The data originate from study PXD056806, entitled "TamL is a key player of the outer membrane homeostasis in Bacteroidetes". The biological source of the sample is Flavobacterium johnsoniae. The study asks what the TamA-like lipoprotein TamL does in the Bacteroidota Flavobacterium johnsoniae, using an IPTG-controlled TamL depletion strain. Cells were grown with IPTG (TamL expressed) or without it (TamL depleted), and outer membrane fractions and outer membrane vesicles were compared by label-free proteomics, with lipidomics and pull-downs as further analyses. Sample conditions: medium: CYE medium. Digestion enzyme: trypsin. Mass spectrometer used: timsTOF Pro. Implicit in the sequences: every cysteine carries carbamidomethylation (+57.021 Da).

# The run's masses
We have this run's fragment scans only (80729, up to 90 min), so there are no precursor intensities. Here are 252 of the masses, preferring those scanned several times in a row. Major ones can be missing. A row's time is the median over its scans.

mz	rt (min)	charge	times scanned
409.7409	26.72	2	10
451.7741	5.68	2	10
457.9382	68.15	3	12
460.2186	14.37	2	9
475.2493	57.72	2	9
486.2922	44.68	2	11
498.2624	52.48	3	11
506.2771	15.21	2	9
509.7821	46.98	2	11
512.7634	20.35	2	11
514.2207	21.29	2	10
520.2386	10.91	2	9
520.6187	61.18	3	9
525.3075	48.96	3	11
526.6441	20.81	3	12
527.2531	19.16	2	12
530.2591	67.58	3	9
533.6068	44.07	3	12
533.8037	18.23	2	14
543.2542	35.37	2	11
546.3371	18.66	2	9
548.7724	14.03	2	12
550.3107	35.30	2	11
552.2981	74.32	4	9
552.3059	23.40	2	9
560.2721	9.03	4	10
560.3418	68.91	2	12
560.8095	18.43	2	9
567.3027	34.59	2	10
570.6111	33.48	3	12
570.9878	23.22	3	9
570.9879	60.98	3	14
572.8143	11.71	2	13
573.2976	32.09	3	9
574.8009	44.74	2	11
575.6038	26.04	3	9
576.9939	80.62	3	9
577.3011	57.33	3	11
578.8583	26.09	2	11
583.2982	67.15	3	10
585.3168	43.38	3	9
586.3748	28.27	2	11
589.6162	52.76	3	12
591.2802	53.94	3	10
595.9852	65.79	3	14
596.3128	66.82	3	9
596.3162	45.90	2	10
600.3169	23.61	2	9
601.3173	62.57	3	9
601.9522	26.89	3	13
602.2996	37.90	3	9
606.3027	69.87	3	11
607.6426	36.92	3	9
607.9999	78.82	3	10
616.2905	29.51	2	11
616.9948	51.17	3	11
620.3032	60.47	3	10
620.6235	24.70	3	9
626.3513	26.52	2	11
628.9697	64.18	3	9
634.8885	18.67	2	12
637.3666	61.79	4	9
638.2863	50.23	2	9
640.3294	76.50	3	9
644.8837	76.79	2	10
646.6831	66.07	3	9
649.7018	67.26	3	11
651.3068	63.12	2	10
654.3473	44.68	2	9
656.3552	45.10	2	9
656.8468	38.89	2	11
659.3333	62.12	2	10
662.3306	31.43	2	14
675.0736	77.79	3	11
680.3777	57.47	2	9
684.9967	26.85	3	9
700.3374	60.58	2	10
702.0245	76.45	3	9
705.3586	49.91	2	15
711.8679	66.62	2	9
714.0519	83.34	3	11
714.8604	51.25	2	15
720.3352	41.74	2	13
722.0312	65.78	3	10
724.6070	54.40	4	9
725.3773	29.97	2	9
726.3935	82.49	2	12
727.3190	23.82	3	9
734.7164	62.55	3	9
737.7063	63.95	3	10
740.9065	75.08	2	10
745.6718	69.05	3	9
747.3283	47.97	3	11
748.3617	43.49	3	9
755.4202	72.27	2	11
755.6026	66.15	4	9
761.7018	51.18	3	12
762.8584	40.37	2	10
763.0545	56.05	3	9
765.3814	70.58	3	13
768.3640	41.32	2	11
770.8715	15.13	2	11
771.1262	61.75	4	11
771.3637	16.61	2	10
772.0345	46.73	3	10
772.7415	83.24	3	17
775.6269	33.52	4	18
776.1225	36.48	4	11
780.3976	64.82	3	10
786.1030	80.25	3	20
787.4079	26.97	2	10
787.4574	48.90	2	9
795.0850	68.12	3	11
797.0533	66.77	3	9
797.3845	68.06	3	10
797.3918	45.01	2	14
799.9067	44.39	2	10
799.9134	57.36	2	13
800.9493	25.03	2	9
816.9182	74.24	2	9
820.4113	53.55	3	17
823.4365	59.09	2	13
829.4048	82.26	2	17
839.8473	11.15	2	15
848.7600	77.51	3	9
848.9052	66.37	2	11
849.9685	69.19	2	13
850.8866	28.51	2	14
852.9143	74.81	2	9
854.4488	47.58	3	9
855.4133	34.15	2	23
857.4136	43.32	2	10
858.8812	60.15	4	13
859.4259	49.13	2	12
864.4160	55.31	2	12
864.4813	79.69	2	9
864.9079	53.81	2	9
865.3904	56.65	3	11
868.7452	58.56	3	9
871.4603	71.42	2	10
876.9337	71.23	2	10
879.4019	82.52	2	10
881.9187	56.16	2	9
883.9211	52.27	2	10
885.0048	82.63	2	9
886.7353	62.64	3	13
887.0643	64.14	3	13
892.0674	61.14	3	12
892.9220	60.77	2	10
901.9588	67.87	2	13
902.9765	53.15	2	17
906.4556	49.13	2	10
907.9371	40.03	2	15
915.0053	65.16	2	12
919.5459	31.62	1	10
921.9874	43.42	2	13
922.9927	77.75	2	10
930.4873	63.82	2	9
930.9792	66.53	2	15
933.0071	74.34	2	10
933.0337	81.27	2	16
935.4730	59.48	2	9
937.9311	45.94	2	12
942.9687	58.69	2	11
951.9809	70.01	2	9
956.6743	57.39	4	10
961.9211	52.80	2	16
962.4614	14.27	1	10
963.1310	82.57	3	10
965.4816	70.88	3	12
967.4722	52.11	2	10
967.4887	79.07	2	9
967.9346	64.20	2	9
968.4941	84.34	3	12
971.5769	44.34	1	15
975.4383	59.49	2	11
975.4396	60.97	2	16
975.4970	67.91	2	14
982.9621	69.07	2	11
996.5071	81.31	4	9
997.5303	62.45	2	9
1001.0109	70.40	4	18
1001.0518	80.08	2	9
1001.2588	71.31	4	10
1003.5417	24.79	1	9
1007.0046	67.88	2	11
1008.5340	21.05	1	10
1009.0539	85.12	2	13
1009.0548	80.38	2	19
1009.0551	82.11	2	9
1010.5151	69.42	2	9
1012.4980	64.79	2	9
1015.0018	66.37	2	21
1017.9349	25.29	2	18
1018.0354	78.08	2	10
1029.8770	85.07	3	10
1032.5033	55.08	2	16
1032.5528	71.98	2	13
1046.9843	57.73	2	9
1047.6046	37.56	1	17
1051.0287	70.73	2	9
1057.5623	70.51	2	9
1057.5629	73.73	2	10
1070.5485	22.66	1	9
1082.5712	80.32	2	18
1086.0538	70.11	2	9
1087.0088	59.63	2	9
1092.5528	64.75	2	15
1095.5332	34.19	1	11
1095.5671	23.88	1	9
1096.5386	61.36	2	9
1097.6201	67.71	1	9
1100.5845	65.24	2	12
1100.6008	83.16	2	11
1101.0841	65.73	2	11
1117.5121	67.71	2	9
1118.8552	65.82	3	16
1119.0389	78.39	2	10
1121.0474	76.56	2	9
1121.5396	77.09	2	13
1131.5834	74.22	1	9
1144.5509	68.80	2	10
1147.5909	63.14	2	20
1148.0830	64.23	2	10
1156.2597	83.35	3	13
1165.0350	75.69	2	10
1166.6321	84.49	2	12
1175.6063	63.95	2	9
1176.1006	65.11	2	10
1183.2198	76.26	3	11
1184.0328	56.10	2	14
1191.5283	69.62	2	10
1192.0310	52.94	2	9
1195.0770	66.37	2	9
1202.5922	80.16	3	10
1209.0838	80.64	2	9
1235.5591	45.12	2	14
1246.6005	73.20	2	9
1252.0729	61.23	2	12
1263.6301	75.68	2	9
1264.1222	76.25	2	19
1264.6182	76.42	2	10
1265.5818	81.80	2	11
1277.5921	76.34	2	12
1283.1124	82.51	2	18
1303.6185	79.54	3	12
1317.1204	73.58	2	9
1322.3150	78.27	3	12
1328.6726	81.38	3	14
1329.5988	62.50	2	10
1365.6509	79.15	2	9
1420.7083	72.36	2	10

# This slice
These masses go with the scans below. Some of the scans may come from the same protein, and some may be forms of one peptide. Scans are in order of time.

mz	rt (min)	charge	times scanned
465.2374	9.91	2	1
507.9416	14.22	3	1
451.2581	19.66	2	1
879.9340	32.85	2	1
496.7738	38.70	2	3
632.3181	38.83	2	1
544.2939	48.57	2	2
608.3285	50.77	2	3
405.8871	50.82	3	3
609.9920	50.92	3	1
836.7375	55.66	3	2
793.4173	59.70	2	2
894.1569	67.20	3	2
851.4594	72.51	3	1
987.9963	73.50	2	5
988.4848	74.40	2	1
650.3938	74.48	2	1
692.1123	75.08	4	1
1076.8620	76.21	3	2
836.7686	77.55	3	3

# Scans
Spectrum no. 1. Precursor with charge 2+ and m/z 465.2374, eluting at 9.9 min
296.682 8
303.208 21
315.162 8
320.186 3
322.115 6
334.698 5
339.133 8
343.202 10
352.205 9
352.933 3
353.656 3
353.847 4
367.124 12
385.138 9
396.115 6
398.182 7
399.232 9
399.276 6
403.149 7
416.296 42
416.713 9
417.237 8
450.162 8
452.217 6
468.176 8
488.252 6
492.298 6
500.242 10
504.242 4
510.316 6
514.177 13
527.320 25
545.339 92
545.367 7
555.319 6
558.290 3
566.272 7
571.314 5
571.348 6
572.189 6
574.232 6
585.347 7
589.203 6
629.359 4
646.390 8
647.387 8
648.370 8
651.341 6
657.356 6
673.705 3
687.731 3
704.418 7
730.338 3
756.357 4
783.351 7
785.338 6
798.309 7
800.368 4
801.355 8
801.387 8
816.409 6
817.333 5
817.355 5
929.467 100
Peak assignments:
303.208  y2
343.202  y6-H2O²⁺
352.205  y6²⁺
367.124  b4-H2O
385.138  b4
399.232  ELR internal
399.276  y3-NH3
416.296  y3
514.177  b5
527.320  y4-H2O
545.339  y4
629.359  y5-NH3
646.390  y5
783.351  b7
929.467  prec
Plausible peptides: {"(pyro)-QDGTELRK": 0.99}

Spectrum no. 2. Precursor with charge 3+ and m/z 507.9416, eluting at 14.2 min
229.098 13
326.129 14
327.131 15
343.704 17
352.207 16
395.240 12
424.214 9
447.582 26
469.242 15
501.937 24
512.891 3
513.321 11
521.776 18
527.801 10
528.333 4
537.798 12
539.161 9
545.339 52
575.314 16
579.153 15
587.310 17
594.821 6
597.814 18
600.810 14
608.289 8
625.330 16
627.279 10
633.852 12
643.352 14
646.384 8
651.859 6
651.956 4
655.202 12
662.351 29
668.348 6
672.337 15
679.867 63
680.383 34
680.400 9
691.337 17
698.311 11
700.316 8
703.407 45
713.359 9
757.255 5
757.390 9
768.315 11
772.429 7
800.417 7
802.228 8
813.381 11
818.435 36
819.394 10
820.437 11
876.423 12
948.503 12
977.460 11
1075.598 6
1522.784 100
Compared with scan 1, the neutral mass is about 592.34 Da heavier. Recurring here: that scan's y4, y5 and y6²⁺. Shifted by that mass: scan 1's b4 to 977.460 (b9 here).
Peak assignments:
352.207  y6²⁺
501.937  prec-H2O³⁺
537.798  y9²⁺
545.339  y4
594.821  y10²⁺
646.384  y5
679.867  y12²⁺
703.407  y6
800.417  y7-H2O
818.435  y7
819.394  b7
876.423  b8
977.460  b9
Plausible peptides: {"YGLNKQDGTELRK": 0.99}

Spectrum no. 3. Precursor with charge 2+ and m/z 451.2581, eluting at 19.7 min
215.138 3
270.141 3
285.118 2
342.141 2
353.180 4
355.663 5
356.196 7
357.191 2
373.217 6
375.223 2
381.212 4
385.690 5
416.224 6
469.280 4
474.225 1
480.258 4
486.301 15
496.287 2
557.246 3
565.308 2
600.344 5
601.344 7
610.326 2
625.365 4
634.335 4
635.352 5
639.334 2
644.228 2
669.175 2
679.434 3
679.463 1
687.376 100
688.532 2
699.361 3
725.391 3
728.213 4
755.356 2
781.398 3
Peak assignments:
215.138  b2
356.196  y3-NH3
373.217  y3
469.280  y4-NH3
486.301  y4
600.344  y5
687.376  y6
Plausible peptides: {"TISNIPTR": 0.99}

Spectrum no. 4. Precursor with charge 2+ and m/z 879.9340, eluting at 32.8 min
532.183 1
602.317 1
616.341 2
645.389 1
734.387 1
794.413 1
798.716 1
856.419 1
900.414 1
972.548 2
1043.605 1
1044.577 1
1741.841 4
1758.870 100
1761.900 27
Peak assignments:
616.341  y5
900.414  b9
972.548  y8
1043.605  y9
1758.870  prec
Plausible peptides: {"GDQSDNVALKDNDVIR": 0.90}

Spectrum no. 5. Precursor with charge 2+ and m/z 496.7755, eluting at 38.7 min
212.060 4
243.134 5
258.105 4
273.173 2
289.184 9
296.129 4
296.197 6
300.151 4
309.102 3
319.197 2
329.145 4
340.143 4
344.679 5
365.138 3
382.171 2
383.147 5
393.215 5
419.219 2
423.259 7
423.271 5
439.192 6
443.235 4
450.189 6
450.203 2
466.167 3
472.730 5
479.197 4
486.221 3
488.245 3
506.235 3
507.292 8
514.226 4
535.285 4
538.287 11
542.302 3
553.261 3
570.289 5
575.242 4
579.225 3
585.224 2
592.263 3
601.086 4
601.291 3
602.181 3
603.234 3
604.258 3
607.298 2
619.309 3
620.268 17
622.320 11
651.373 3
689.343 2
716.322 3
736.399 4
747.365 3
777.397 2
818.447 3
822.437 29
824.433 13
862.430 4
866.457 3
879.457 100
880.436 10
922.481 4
Peak assignments:
423.259  y3
538.287  y4
553.261  b6-NH3
570.289  b6
651.373  y5
716.322  b7-NH3
822.437  y7
862.430  y8-NH3
879.457  y8
Plausible peptides: {"IGGNIDYIK": 0.99}

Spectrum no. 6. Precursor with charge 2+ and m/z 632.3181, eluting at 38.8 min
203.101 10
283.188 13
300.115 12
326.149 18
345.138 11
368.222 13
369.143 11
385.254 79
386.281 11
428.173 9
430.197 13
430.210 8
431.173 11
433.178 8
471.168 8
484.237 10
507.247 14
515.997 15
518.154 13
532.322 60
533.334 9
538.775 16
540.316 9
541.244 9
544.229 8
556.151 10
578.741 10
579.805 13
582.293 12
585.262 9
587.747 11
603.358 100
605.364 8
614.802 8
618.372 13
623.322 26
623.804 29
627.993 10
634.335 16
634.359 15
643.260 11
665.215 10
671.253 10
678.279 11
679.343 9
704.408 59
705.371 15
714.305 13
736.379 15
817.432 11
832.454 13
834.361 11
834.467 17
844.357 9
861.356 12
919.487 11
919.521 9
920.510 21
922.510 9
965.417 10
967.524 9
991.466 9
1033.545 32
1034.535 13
Peak assignments:
203.101  a2
345.138  b3
368.222  y3-NH3
385.254  y3
532.322  y4
603.358  y5
623.322  prec-H2O²⁺
623.804  prec-NH3²⁺
643.260  b6-H2O
704.408  y6
714.305  b7-H2O
832.454  y7
919.487  y8
1033.545  y9
Plausible peptides: {"TENSQTAFPLR": 0.99}

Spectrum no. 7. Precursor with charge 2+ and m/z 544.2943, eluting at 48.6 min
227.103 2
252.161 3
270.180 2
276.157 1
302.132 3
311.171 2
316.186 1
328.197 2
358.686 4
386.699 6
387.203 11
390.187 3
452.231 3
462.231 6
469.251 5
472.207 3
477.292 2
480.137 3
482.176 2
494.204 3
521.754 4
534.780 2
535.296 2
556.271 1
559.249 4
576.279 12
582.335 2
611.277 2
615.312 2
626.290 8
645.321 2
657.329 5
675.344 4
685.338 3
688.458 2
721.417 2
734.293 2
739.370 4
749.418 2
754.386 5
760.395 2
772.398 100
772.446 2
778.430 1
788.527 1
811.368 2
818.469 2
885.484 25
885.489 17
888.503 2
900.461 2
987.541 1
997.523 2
Peak assignments:
276.157  y2
311.171  PVN internal
316.186  b3
386.699  y6²⁺
462.231  y3
535.296  prec-H2O²⁺
559.249  y4-NH3
576.279  y4
626.290  PVNWE internal
657.329  y5-H2O
675.344  y5
754.386  y6-H2O
772.398  y6
885.484  y7
Plausible peptides: {"TTIPVNWEK": 0.99}

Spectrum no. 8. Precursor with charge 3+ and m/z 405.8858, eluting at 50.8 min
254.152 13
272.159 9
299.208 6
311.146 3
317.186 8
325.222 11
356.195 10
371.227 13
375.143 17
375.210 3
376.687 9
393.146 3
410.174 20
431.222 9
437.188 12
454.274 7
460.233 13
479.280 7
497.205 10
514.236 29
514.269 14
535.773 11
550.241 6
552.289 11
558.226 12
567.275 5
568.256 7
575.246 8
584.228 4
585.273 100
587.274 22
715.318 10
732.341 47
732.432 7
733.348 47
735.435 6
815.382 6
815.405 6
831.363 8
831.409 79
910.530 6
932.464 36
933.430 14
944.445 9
Peak assignments:
254.152  GLT-H2O internal
272.159  GLT internal
371.227  GLTV internal
410.174  y3-NH3
497.205  y4-NH3
514.236  y4
514.269  y9-H2O²⁺
585.273  y5
715.318  y6-NH3
732.341  y6
831.409  y7
932.464  y8
Plausible peptides: {"IGLTVFASHDR": 0.99}

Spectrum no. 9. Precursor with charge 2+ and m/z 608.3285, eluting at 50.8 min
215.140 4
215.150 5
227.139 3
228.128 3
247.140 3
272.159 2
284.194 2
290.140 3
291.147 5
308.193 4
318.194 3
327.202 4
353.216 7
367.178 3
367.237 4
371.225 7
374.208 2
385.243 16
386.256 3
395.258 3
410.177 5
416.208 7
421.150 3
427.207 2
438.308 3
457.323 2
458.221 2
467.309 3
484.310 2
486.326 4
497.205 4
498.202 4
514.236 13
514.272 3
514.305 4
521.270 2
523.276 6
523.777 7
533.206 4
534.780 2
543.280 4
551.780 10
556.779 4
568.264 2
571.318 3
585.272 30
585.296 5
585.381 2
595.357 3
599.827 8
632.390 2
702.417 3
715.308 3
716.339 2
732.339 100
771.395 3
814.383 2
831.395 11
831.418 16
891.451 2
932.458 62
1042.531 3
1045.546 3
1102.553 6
Same neutral mass as scan 8, in a different charge state and at about the same time. Recurring here: that scan's y4, y5, y6, y7 and y8.
Peak assignments:
215.140  LT internal
272.159  GLT internal
284.194  b3
367.237  b4-H2O
371.225  GLTV internal
385.243  b4
410.177  y3-NH3
416.208  y7²⁺
427.207  y3
458.221  y8-NH3²⁺
484.310  b5
497.205  y4-NH3
514.236  y4
514.272  y9-H2O²⁺
521.270  b10²⁺
523.276  y9²⁺
523.777  y9²⁺ 13C
543.280  y10-NH3²⁺
551.780  y10²⁺
585.272  y5
702.417  b7
715.308  y6-NH3
732.339  y6
814.383  y7-NH3
831.418  y7
932.458  y8
1045.546  y9
1102.553  y10
Plausible peptides: {"IGLTVFASHDR": 0.99}

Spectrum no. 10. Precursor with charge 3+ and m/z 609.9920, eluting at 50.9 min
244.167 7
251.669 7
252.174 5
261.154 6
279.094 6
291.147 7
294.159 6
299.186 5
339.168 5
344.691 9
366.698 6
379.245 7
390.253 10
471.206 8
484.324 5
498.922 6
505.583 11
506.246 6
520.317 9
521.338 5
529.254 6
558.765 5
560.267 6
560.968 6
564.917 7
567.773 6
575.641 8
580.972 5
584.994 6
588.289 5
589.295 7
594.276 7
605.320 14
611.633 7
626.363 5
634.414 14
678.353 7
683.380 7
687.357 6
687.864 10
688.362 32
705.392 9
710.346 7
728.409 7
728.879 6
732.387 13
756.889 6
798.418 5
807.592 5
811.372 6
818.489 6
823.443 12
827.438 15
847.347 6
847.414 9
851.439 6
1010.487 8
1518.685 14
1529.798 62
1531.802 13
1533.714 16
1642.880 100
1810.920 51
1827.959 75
Peak assignments:
251.669  y4²⁺
261.154  y2
339.168  b4-NH3
344.691  b7-NH3²⁺
366.698  y6²⁺
484.324  y4-H2O
678.353  y11-H2O²⁺
687.357  y11²⁺
732.387  y6
756.889  y13-NH3²⁺
818.489  b8
847.414  y7
1010.487  y8
1529.798  y13
1642.880  y14
1827.959  prec
Plausible peptides: {"ANIGVHIIYDDDIKNK": 0.50, "ANIGVHLIYDDDIKNK": 0.50}

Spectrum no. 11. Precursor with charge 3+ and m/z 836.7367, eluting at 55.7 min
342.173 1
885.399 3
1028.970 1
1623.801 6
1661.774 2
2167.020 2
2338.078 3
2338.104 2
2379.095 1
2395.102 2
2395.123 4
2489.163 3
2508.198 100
Compared with scan 5, this peptide measures about 1515.65 Da heavier. Moved by the same mass: scan 5's y5 to 2167.020 (y17 here), y7 to 2338.078 (y19 here), y8 to 2395.102 (y20 here).
Peak assignments:
342.173  b4
885.399  y7
1623.801  b14
2167.020  y17
2338.078  y19
2395.102  y20
2508.198  prec
Plausible peptides: {"IGGNIDYIKDENKYPDSYFEK": 0.60}

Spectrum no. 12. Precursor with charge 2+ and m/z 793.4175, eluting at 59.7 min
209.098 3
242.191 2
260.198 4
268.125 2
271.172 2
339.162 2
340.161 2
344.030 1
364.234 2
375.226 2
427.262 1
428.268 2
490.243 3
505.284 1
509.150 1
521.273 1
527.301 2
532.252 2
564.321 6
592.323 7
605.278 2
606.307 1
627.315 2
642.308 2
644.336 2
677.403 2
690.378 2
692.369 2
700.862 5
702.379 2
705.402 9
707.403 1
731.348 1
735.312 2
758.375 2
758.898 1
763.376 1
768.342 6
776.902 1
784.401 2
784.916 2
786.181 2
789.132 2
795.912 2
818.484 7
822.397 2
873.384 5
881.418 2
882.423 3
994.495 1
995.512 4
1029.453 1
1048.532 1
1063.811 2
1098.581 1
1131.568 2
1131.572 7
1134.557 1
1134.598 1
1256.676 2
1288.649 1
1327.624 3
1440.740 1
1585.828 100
Peak assignments:
260.198  y2
271.172  a3
339.162  b4-NH3
364.234  HII internal
375.226  y3
490.243  y4
509.150  YDDD internal
527.301  HIIY internal
564.321  a6
592.323  b6
605.278  y5
606.307  b11²⁺
644.336  y11²⁺
692.369  y12-NH3²⁺
700.862  y12²⁺
705.402  b7
768.342  y6
784.401  prec-H2O²⁺
784.916  prec-NH3²⁺
818.484  b8
881.418  y7
994.495  y8
1131.568  y9
1585.828  prec
Plausible peptides: {"ANIGVHIIYDDDIK": 0.50, "ANIGVHLIYDDDIK": 0.50}

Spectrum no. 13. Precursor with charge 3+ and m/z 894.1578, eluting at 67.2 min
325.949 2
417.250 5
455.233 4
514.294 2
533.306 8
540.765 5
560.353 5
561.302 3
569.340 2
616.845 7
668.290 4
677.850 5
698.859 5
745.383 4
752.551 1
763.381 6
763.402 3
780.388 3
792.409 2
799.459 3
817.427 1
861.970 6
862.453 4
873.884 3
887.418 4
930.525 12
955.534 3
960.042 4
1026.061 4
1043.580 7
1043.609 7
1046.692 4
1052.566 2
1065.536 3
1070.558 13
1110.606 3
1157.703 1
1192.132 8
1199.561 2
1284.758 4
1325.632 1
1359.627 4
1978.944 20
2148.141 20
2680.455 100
Peak assignments:
533.306  b5
698.859  b13²⁺
745.383  b7
817.427  y7
930.525  y8
955.534  b9
960.042  y17-NH3²⁺
1026.061  y18²⁺
1043.609  y9
1052.566  b19-H2O²⁺
1070.558  b10
1284.758  y11
2148.141  y19
2680.455  prec
Plausible peptides: {"KAVYAPDPLDPTQQILIEEGQKVK": 0.90}

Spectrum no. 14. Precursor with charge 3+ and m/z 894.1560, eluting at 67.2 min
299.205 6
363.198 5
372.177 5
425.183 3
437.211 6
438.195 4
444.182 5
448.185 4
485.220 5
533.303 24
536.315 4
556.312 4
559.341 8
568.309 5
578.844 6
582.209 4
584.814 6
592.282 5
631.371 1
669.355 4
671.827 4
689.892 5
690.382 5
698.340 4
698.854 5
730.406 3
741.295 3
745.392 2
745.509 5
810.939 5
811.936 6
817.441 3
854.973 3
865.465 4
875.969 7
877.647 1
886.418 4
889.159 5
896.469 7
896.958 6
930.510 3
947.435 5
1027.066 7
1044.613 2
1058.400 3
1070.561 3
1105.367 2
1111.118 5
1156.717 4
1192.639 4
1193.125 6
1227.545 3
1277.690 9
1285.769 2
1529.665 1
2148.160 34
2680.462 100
The same precursor as scan 13 and at about the same time. Recurring here: that scan's b5, b7, b10, b13²⁺, y7, y8 and y19.
Peak assignments:
299.205  b3
372.177  IEE internal
533.303  b5
568.309  PTQQI internal
578.844  y10²⁺
698.854  b13²⁺
745.392  b7
817.441  y7
854.973  y15-NH3²⁺
875.969  b16²⁺
930.510  y8
1070.561  b10
2148.160  y19
Plausible peptides: {"KAVYAPDPLDPTQQILIEEGQKVK": 0.90}

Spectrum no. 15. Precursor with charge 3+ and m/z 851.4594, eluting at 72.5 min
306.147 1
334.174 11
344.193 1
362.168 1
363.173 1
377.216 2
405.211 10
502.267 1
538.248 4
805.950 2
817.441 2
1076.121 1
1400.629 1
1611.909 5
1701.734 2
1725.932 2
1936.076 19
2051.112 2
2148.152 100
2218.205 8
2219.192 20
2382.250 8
Relative to scan 14, this peptide measures about 128.09 Da lighter. Shared peaks include that scan's y7 and y19. Moved by the same mass: scan 14's b5 to 405.211 (b4 here).
Peak assignments:
334.174  b3
377.216  a4
405.211  b4
502.267  b5
538.248  PDPLD internal
805.950  y14²⁺
817.441  y7
1725.932  y15
1936.076  y17
2051.112  y18
2148.152  y19
2219.192  y20
2382.250  y21
Plausible peptides: {"AVYAPDPLDPTQQILIEEGQKVK": 0.90}

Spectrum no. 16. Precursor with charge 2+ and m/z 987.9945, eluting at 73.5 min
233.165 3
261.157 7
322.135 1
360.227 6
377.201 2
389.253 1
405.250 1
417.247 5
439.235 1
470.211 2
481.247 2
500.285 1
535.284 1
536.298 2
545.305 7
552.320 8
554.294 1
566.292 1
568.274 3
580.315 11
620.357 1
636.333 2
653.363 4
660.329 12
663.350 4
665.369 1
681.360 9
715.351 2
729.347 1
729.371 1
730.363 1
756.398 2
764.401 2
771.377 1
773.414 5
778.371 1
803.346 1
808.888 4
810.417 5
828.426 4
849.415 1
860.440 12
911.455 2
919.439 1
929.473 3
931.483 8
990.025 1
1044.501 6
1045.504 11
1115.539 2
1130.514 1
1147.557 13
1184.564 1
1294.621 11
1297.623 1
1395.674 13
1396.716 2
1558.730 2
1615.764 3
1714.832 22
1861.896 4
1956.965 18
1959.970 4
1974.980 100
Peak assignments:
233.165  a2
261.157  b2
360.227  b3
389.253  a4
417.247  b4
545.305  y5
552.320  a5
580.315  b5
653.363  a6
660.329  y6
663.350  b6-H2O
681.360  b6
756.398  y7-NH3
773.414  y7
810.417  b7-H2O
828.426  b7
849.415  y16-NH3²⁺
860.440  y8
911.455  b8-H2O
929.473  b8
931.483  y9
1044.501  b9
1115.539  b10
1130.514  y11-NH3
1147.557  y11
1184.564  b11-H2O
1294.621  y12
1395.674  y13
1558.730  y14
1615.764  y15
1714.832  y16
1861.896  y17
1974.980  prec
Plausible peptides: {"LFVGYTFTDASIDNNGIK": 0.99}

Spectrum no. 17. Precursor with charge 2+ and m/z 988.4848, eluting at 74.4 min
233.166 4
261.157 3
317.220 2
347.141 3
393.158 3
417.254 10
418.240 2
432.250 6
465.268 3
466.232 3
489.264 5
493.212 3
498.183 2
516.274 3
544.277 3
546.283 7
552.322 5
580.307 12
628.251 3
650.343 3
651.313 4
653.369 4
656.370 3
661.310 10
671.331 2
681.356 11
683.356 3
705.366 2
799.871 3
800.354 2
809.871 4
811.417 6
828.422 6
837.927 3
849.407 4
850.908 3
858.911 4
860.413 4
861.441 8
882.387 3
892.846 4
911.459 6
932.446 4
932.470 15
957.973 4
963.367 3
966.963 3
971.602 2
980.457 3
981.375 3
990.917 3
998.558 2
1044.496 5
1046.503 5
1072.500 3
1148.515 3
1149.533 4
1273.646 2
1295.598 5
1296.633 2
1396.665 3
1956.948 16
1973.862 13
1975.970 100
Relative to scan 16, this peptide measures about 0.98 Da heavier. Shared peaks include that scan's b2, b4, b5, b6, b7 and b9. Shifted by that mass: that scan's y5 to 546.283, y6 to 661.310, y8 to 861.441, y9 to 932.470, y11 to 1148.515.
Peak assignments:
233.166  a2
261.157  b2
317.220  y3
417.254  b4
432.250  y4
546.283  y5
580.307  b5
661.310  y6
681.356  b6
799.871  y15-H2O²⁺
800.354  y15-NH3²⁺
828.422  b7
849.407  y16-H2O²⁺
861.441  y8
911.459  b8-H2O
932.470  y9
1044.496  b9
1148.515  y11
1295.598  y12
1396.665  y13
Plausible peptides: {"LFVGYTFTDASIDNN(deam)GIK": 0.95}

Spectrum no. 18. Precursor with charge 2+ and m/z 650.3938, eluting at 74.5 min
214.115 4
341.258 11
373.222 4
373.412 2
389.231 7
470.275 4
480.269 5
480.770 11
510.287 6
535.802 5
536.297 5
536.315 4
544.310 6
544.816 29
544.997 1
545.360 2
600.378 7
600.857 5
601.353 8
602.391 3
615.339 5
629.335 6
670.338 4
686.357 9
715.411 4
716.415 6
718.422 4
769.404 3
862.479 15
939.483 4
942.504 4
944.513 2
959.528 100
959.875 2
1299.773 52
Peak assignments:
341.258  b3
373.222  KPF internal
480.269  y8²⁺
535.802  y9-NH3²⁺
544.310  y9²⁺
600.378  y5
600.857  y10²⁺
715.411  y6
862.479  y7
942.504  y8-NH3
959.528  y8
1299.773  prec
Plausible peptides: {"VLKPFDVINVR": 0.99}

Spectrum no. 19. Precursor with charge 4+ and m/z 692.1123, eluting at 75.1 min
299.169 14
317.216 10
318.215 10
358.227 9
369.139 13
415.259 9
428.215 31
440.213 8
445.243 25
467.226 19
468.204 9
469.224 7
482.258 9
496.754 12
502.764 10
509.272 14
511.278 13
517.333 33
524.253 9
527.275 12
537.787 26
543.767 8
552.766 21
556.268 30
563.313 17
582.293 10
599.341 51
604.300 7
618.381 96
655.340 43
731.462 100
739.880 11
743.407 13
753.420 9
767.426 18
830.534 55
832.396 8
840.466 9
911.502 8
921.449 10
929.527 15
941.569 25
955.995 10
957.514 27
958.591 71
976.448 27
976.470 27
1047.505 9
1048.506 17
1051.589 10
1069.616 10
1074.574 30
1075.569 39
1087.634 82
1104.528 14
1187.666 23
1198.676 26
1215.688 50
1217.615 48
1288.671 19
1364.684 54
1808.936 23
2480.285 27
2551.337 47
Peak assignments:
299.169  LGAG internal
445.243  PAYI internal
524.253  y10²⁺
543.767  y11-H2O²⁺
552.766  y11²⁺
563.313  b11²⁺
929.527  a9
957.514  b9
976.470  y9
1047.505  y10
1104.528  y11
1217.615  y12
1288.671  b12
1364.684  y13
1808.936  y17
2480.285  y23
2551.337  y24
Plausible peptides: {"DVAISRPFAPAYIFLGAGAENSNKEK": 0.90}

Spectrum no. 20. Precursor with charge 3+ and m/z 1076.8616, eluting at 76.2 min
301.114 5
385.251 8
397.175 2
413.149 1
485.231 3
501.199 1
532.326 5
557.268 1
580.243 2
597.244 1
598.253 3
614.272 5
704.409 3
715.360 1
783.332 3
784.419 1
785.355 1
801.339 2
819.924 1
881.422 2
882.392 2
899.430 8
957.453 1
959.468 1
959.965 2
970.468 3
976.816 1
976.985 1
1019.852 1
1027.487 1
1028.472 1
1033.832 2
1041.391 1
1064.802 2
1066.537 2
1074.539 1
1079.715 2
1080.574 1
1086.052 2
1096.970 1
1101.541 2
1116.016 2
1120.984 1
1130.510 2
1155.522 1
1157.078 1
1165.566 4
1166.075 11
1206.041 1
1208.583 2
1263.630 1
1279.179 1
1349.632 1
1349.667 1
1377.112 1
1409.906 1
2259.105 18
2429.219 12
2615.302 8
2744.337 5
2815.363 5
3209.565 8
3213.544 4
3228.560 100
Relative to scan 6, this peptide measures about 1964.94 Da heavier. Recurring here: that scan's y3, y4 and y6.
Peak assignments:
301.114  b3
385.251  y3
397.175  b4-NH3
485.231  b5
532.326  y4
597.244  b6-NH3
614.272  b6
704.409  y6
783.332  b7-NH3
881.422  b8-H2O
882.392  b8-NH3
899.430  b8
959.468  y16²⁺
959.965  y16²⁺ 13C
970.468  b9
976.816  y26³⁺
1027.487  b10
1101.541  y19²⁺
1155.522  b21²⁺
1157.078  y21-NH3²⁺
1165.566  y21²⁺
1263.630  y11
2259.105  y20
2429.219  y22
2615.302  y23
2744.337  y24
2815.363  y25
3228.560  prec
Plausible peptides: {"NGEIAEWVAGGNLYTDKFTENSQTAFPLR": 0.99}

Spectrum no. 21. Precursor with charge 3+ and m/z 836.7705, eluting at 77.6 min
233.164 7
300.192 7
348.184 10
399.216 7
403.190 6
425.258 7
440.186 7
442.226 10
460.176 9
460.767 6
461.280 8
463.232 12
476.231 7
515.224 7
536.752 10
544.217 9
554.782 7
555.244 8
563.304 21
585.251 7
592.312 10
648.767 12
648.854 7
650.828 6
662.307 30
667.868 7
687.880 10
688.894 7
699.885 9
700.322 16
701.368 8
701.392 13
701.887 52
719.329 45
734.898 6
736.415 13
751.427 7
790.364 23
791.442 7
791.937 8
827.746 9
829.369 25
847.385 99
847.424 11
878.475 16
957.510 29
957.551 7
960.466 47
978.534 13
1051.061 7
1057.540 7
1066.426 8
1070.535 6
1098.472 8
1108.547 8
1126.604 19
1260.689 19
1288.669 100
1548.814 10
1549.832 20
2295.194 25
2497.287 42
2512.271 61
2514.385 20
Against scan 19, the neutral mass is about 257.13 Da lighter. The peaks in common include that scan's b9, b11²⁺ and b12. Shifted by that mass: that scan's y9 to 719.329 (y7 here), y10 to 790.364 (y8 here), y11 to 847.385 (y9 here), y12 to 960.466 (y10 here).
Peak assignments:
348.184  y3
399.216  b4
563.304  b11²⁺
592.312  PAYIF internal
662.307  y6
701.368  b13²⁺
719.329  y7
790.364  y8
829.369  y9-H2O
847.385  y9
957.510  b9
960.466  y10
1288.669  b12
1548.814  b14
Plausible peptides: {"DVAISRPFAPAYIFLGAGAENSNK": 0.90}

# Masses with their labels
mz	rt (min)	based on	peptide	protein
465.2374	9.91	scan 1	(pyro)-QDGTELRK	DUF3078 domain-containing protein (A5FJS1)
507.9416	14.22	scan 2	YGLNKQDGTELRK	DUF3078 domain-containing protein (A5FJS1)
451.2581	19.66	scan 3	TISNIPTR	TonB-dependent receptor, plug (A5FFB9)
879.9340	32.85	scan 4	GDQSDNVALKDNDVIR	Polysaccharide export protein (A5FN31)
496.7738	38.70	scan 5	IGGNIDYIK	TonB-dependent receptor, plug (A5FFB9)
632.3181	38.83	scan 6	TENSQTAFPLR	TonB-dependent receptor, plug (A5FFB9)
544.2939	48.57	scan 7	TTIPVNWEK	Polysaccharide export protein (A5FN31)
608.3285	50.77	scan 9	IGLTVFASHDR	TonB-dependent receptor, plug (A5FFB9)
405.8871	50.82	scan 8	IGLTVFASHDR	TonB-dependent receptor, plug (A5FFB9)
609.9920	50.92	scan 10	ANIGVHIIYDDDIKNK (I or L uncertain)	DUF3078 domain-containing protein (A5FJS1)
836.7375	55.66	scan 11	IGGNIDYIKDENKYPDSYFEK (uncertain)	TonB-dependent receptor, plug (A5FFB9), if the peptide is right
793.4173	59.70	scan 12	ANIGVHIIYDDDIK (I or L uncertain)	DUF3078 domain-containing protein (A5FJS1)
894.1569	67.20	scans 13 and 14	KAVYAPDPLDPTQQILIEEGQKVK	DUF3078 domain-containing protein (A5FJS1)
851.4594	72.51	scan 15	AVYAPDPLDPTQQILIEEGQKVK	DUF3078 domain-containing protein (A5FJS1)
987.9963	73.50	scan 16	LFVGYTFTDASIDNNGIK	TonB-dependent receptor, plug (A5FFB9)
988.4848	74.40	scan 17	LFVGYTFTDASIDNN(deam)GIK	TonB-dependent receptor, plug (A5FFB9)
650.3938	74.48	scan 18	VLKPFDVINVR	Polysaccharide export protein (A5FN31)
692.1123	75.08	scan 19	DVAISRPFAPAYIFLGAGAENSNKEK	DUF3078 domain-containing protein (A5FJS1)
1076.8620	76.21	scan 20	NGEIAEWVAGGNLYTDKFTENSQTAFPLR	TonB-dependent receptor, plug (A5FFB9)
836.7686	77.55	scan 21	DVAISRPFAPAYIFLGAGAENSNK	DUF3078 domain-containing protein (A5FJS1)

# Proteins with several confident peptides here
- Scans 1, 2, 10, 12, 13, 14, 15, 19 and 21: 8 peptides of DUF3078 domain-containing protein (Fjoh_1522, A5FJS1). These scans cover residues 93-105, 148-173, 204-227 and 283-298 of its 333 residues.
- Scans 3, 5, 6, 8, 9, 16, 17 and 20: 6 peptides of TonB-dependent receptor, plug (Fjoh_3092, A5FFB9). These scans cover residues 121-128, 270-280, 328-336, 406-434 and 599-616 of its 726 residues. Scan 11 may belong here too.
- Scans 4, 7 and 18: 3 peptides of Polysaccharide export protein (Fjoh_0353, A5FN31). These scans cover residues 297-312, 570-580 and 690-698 of its 830 residues.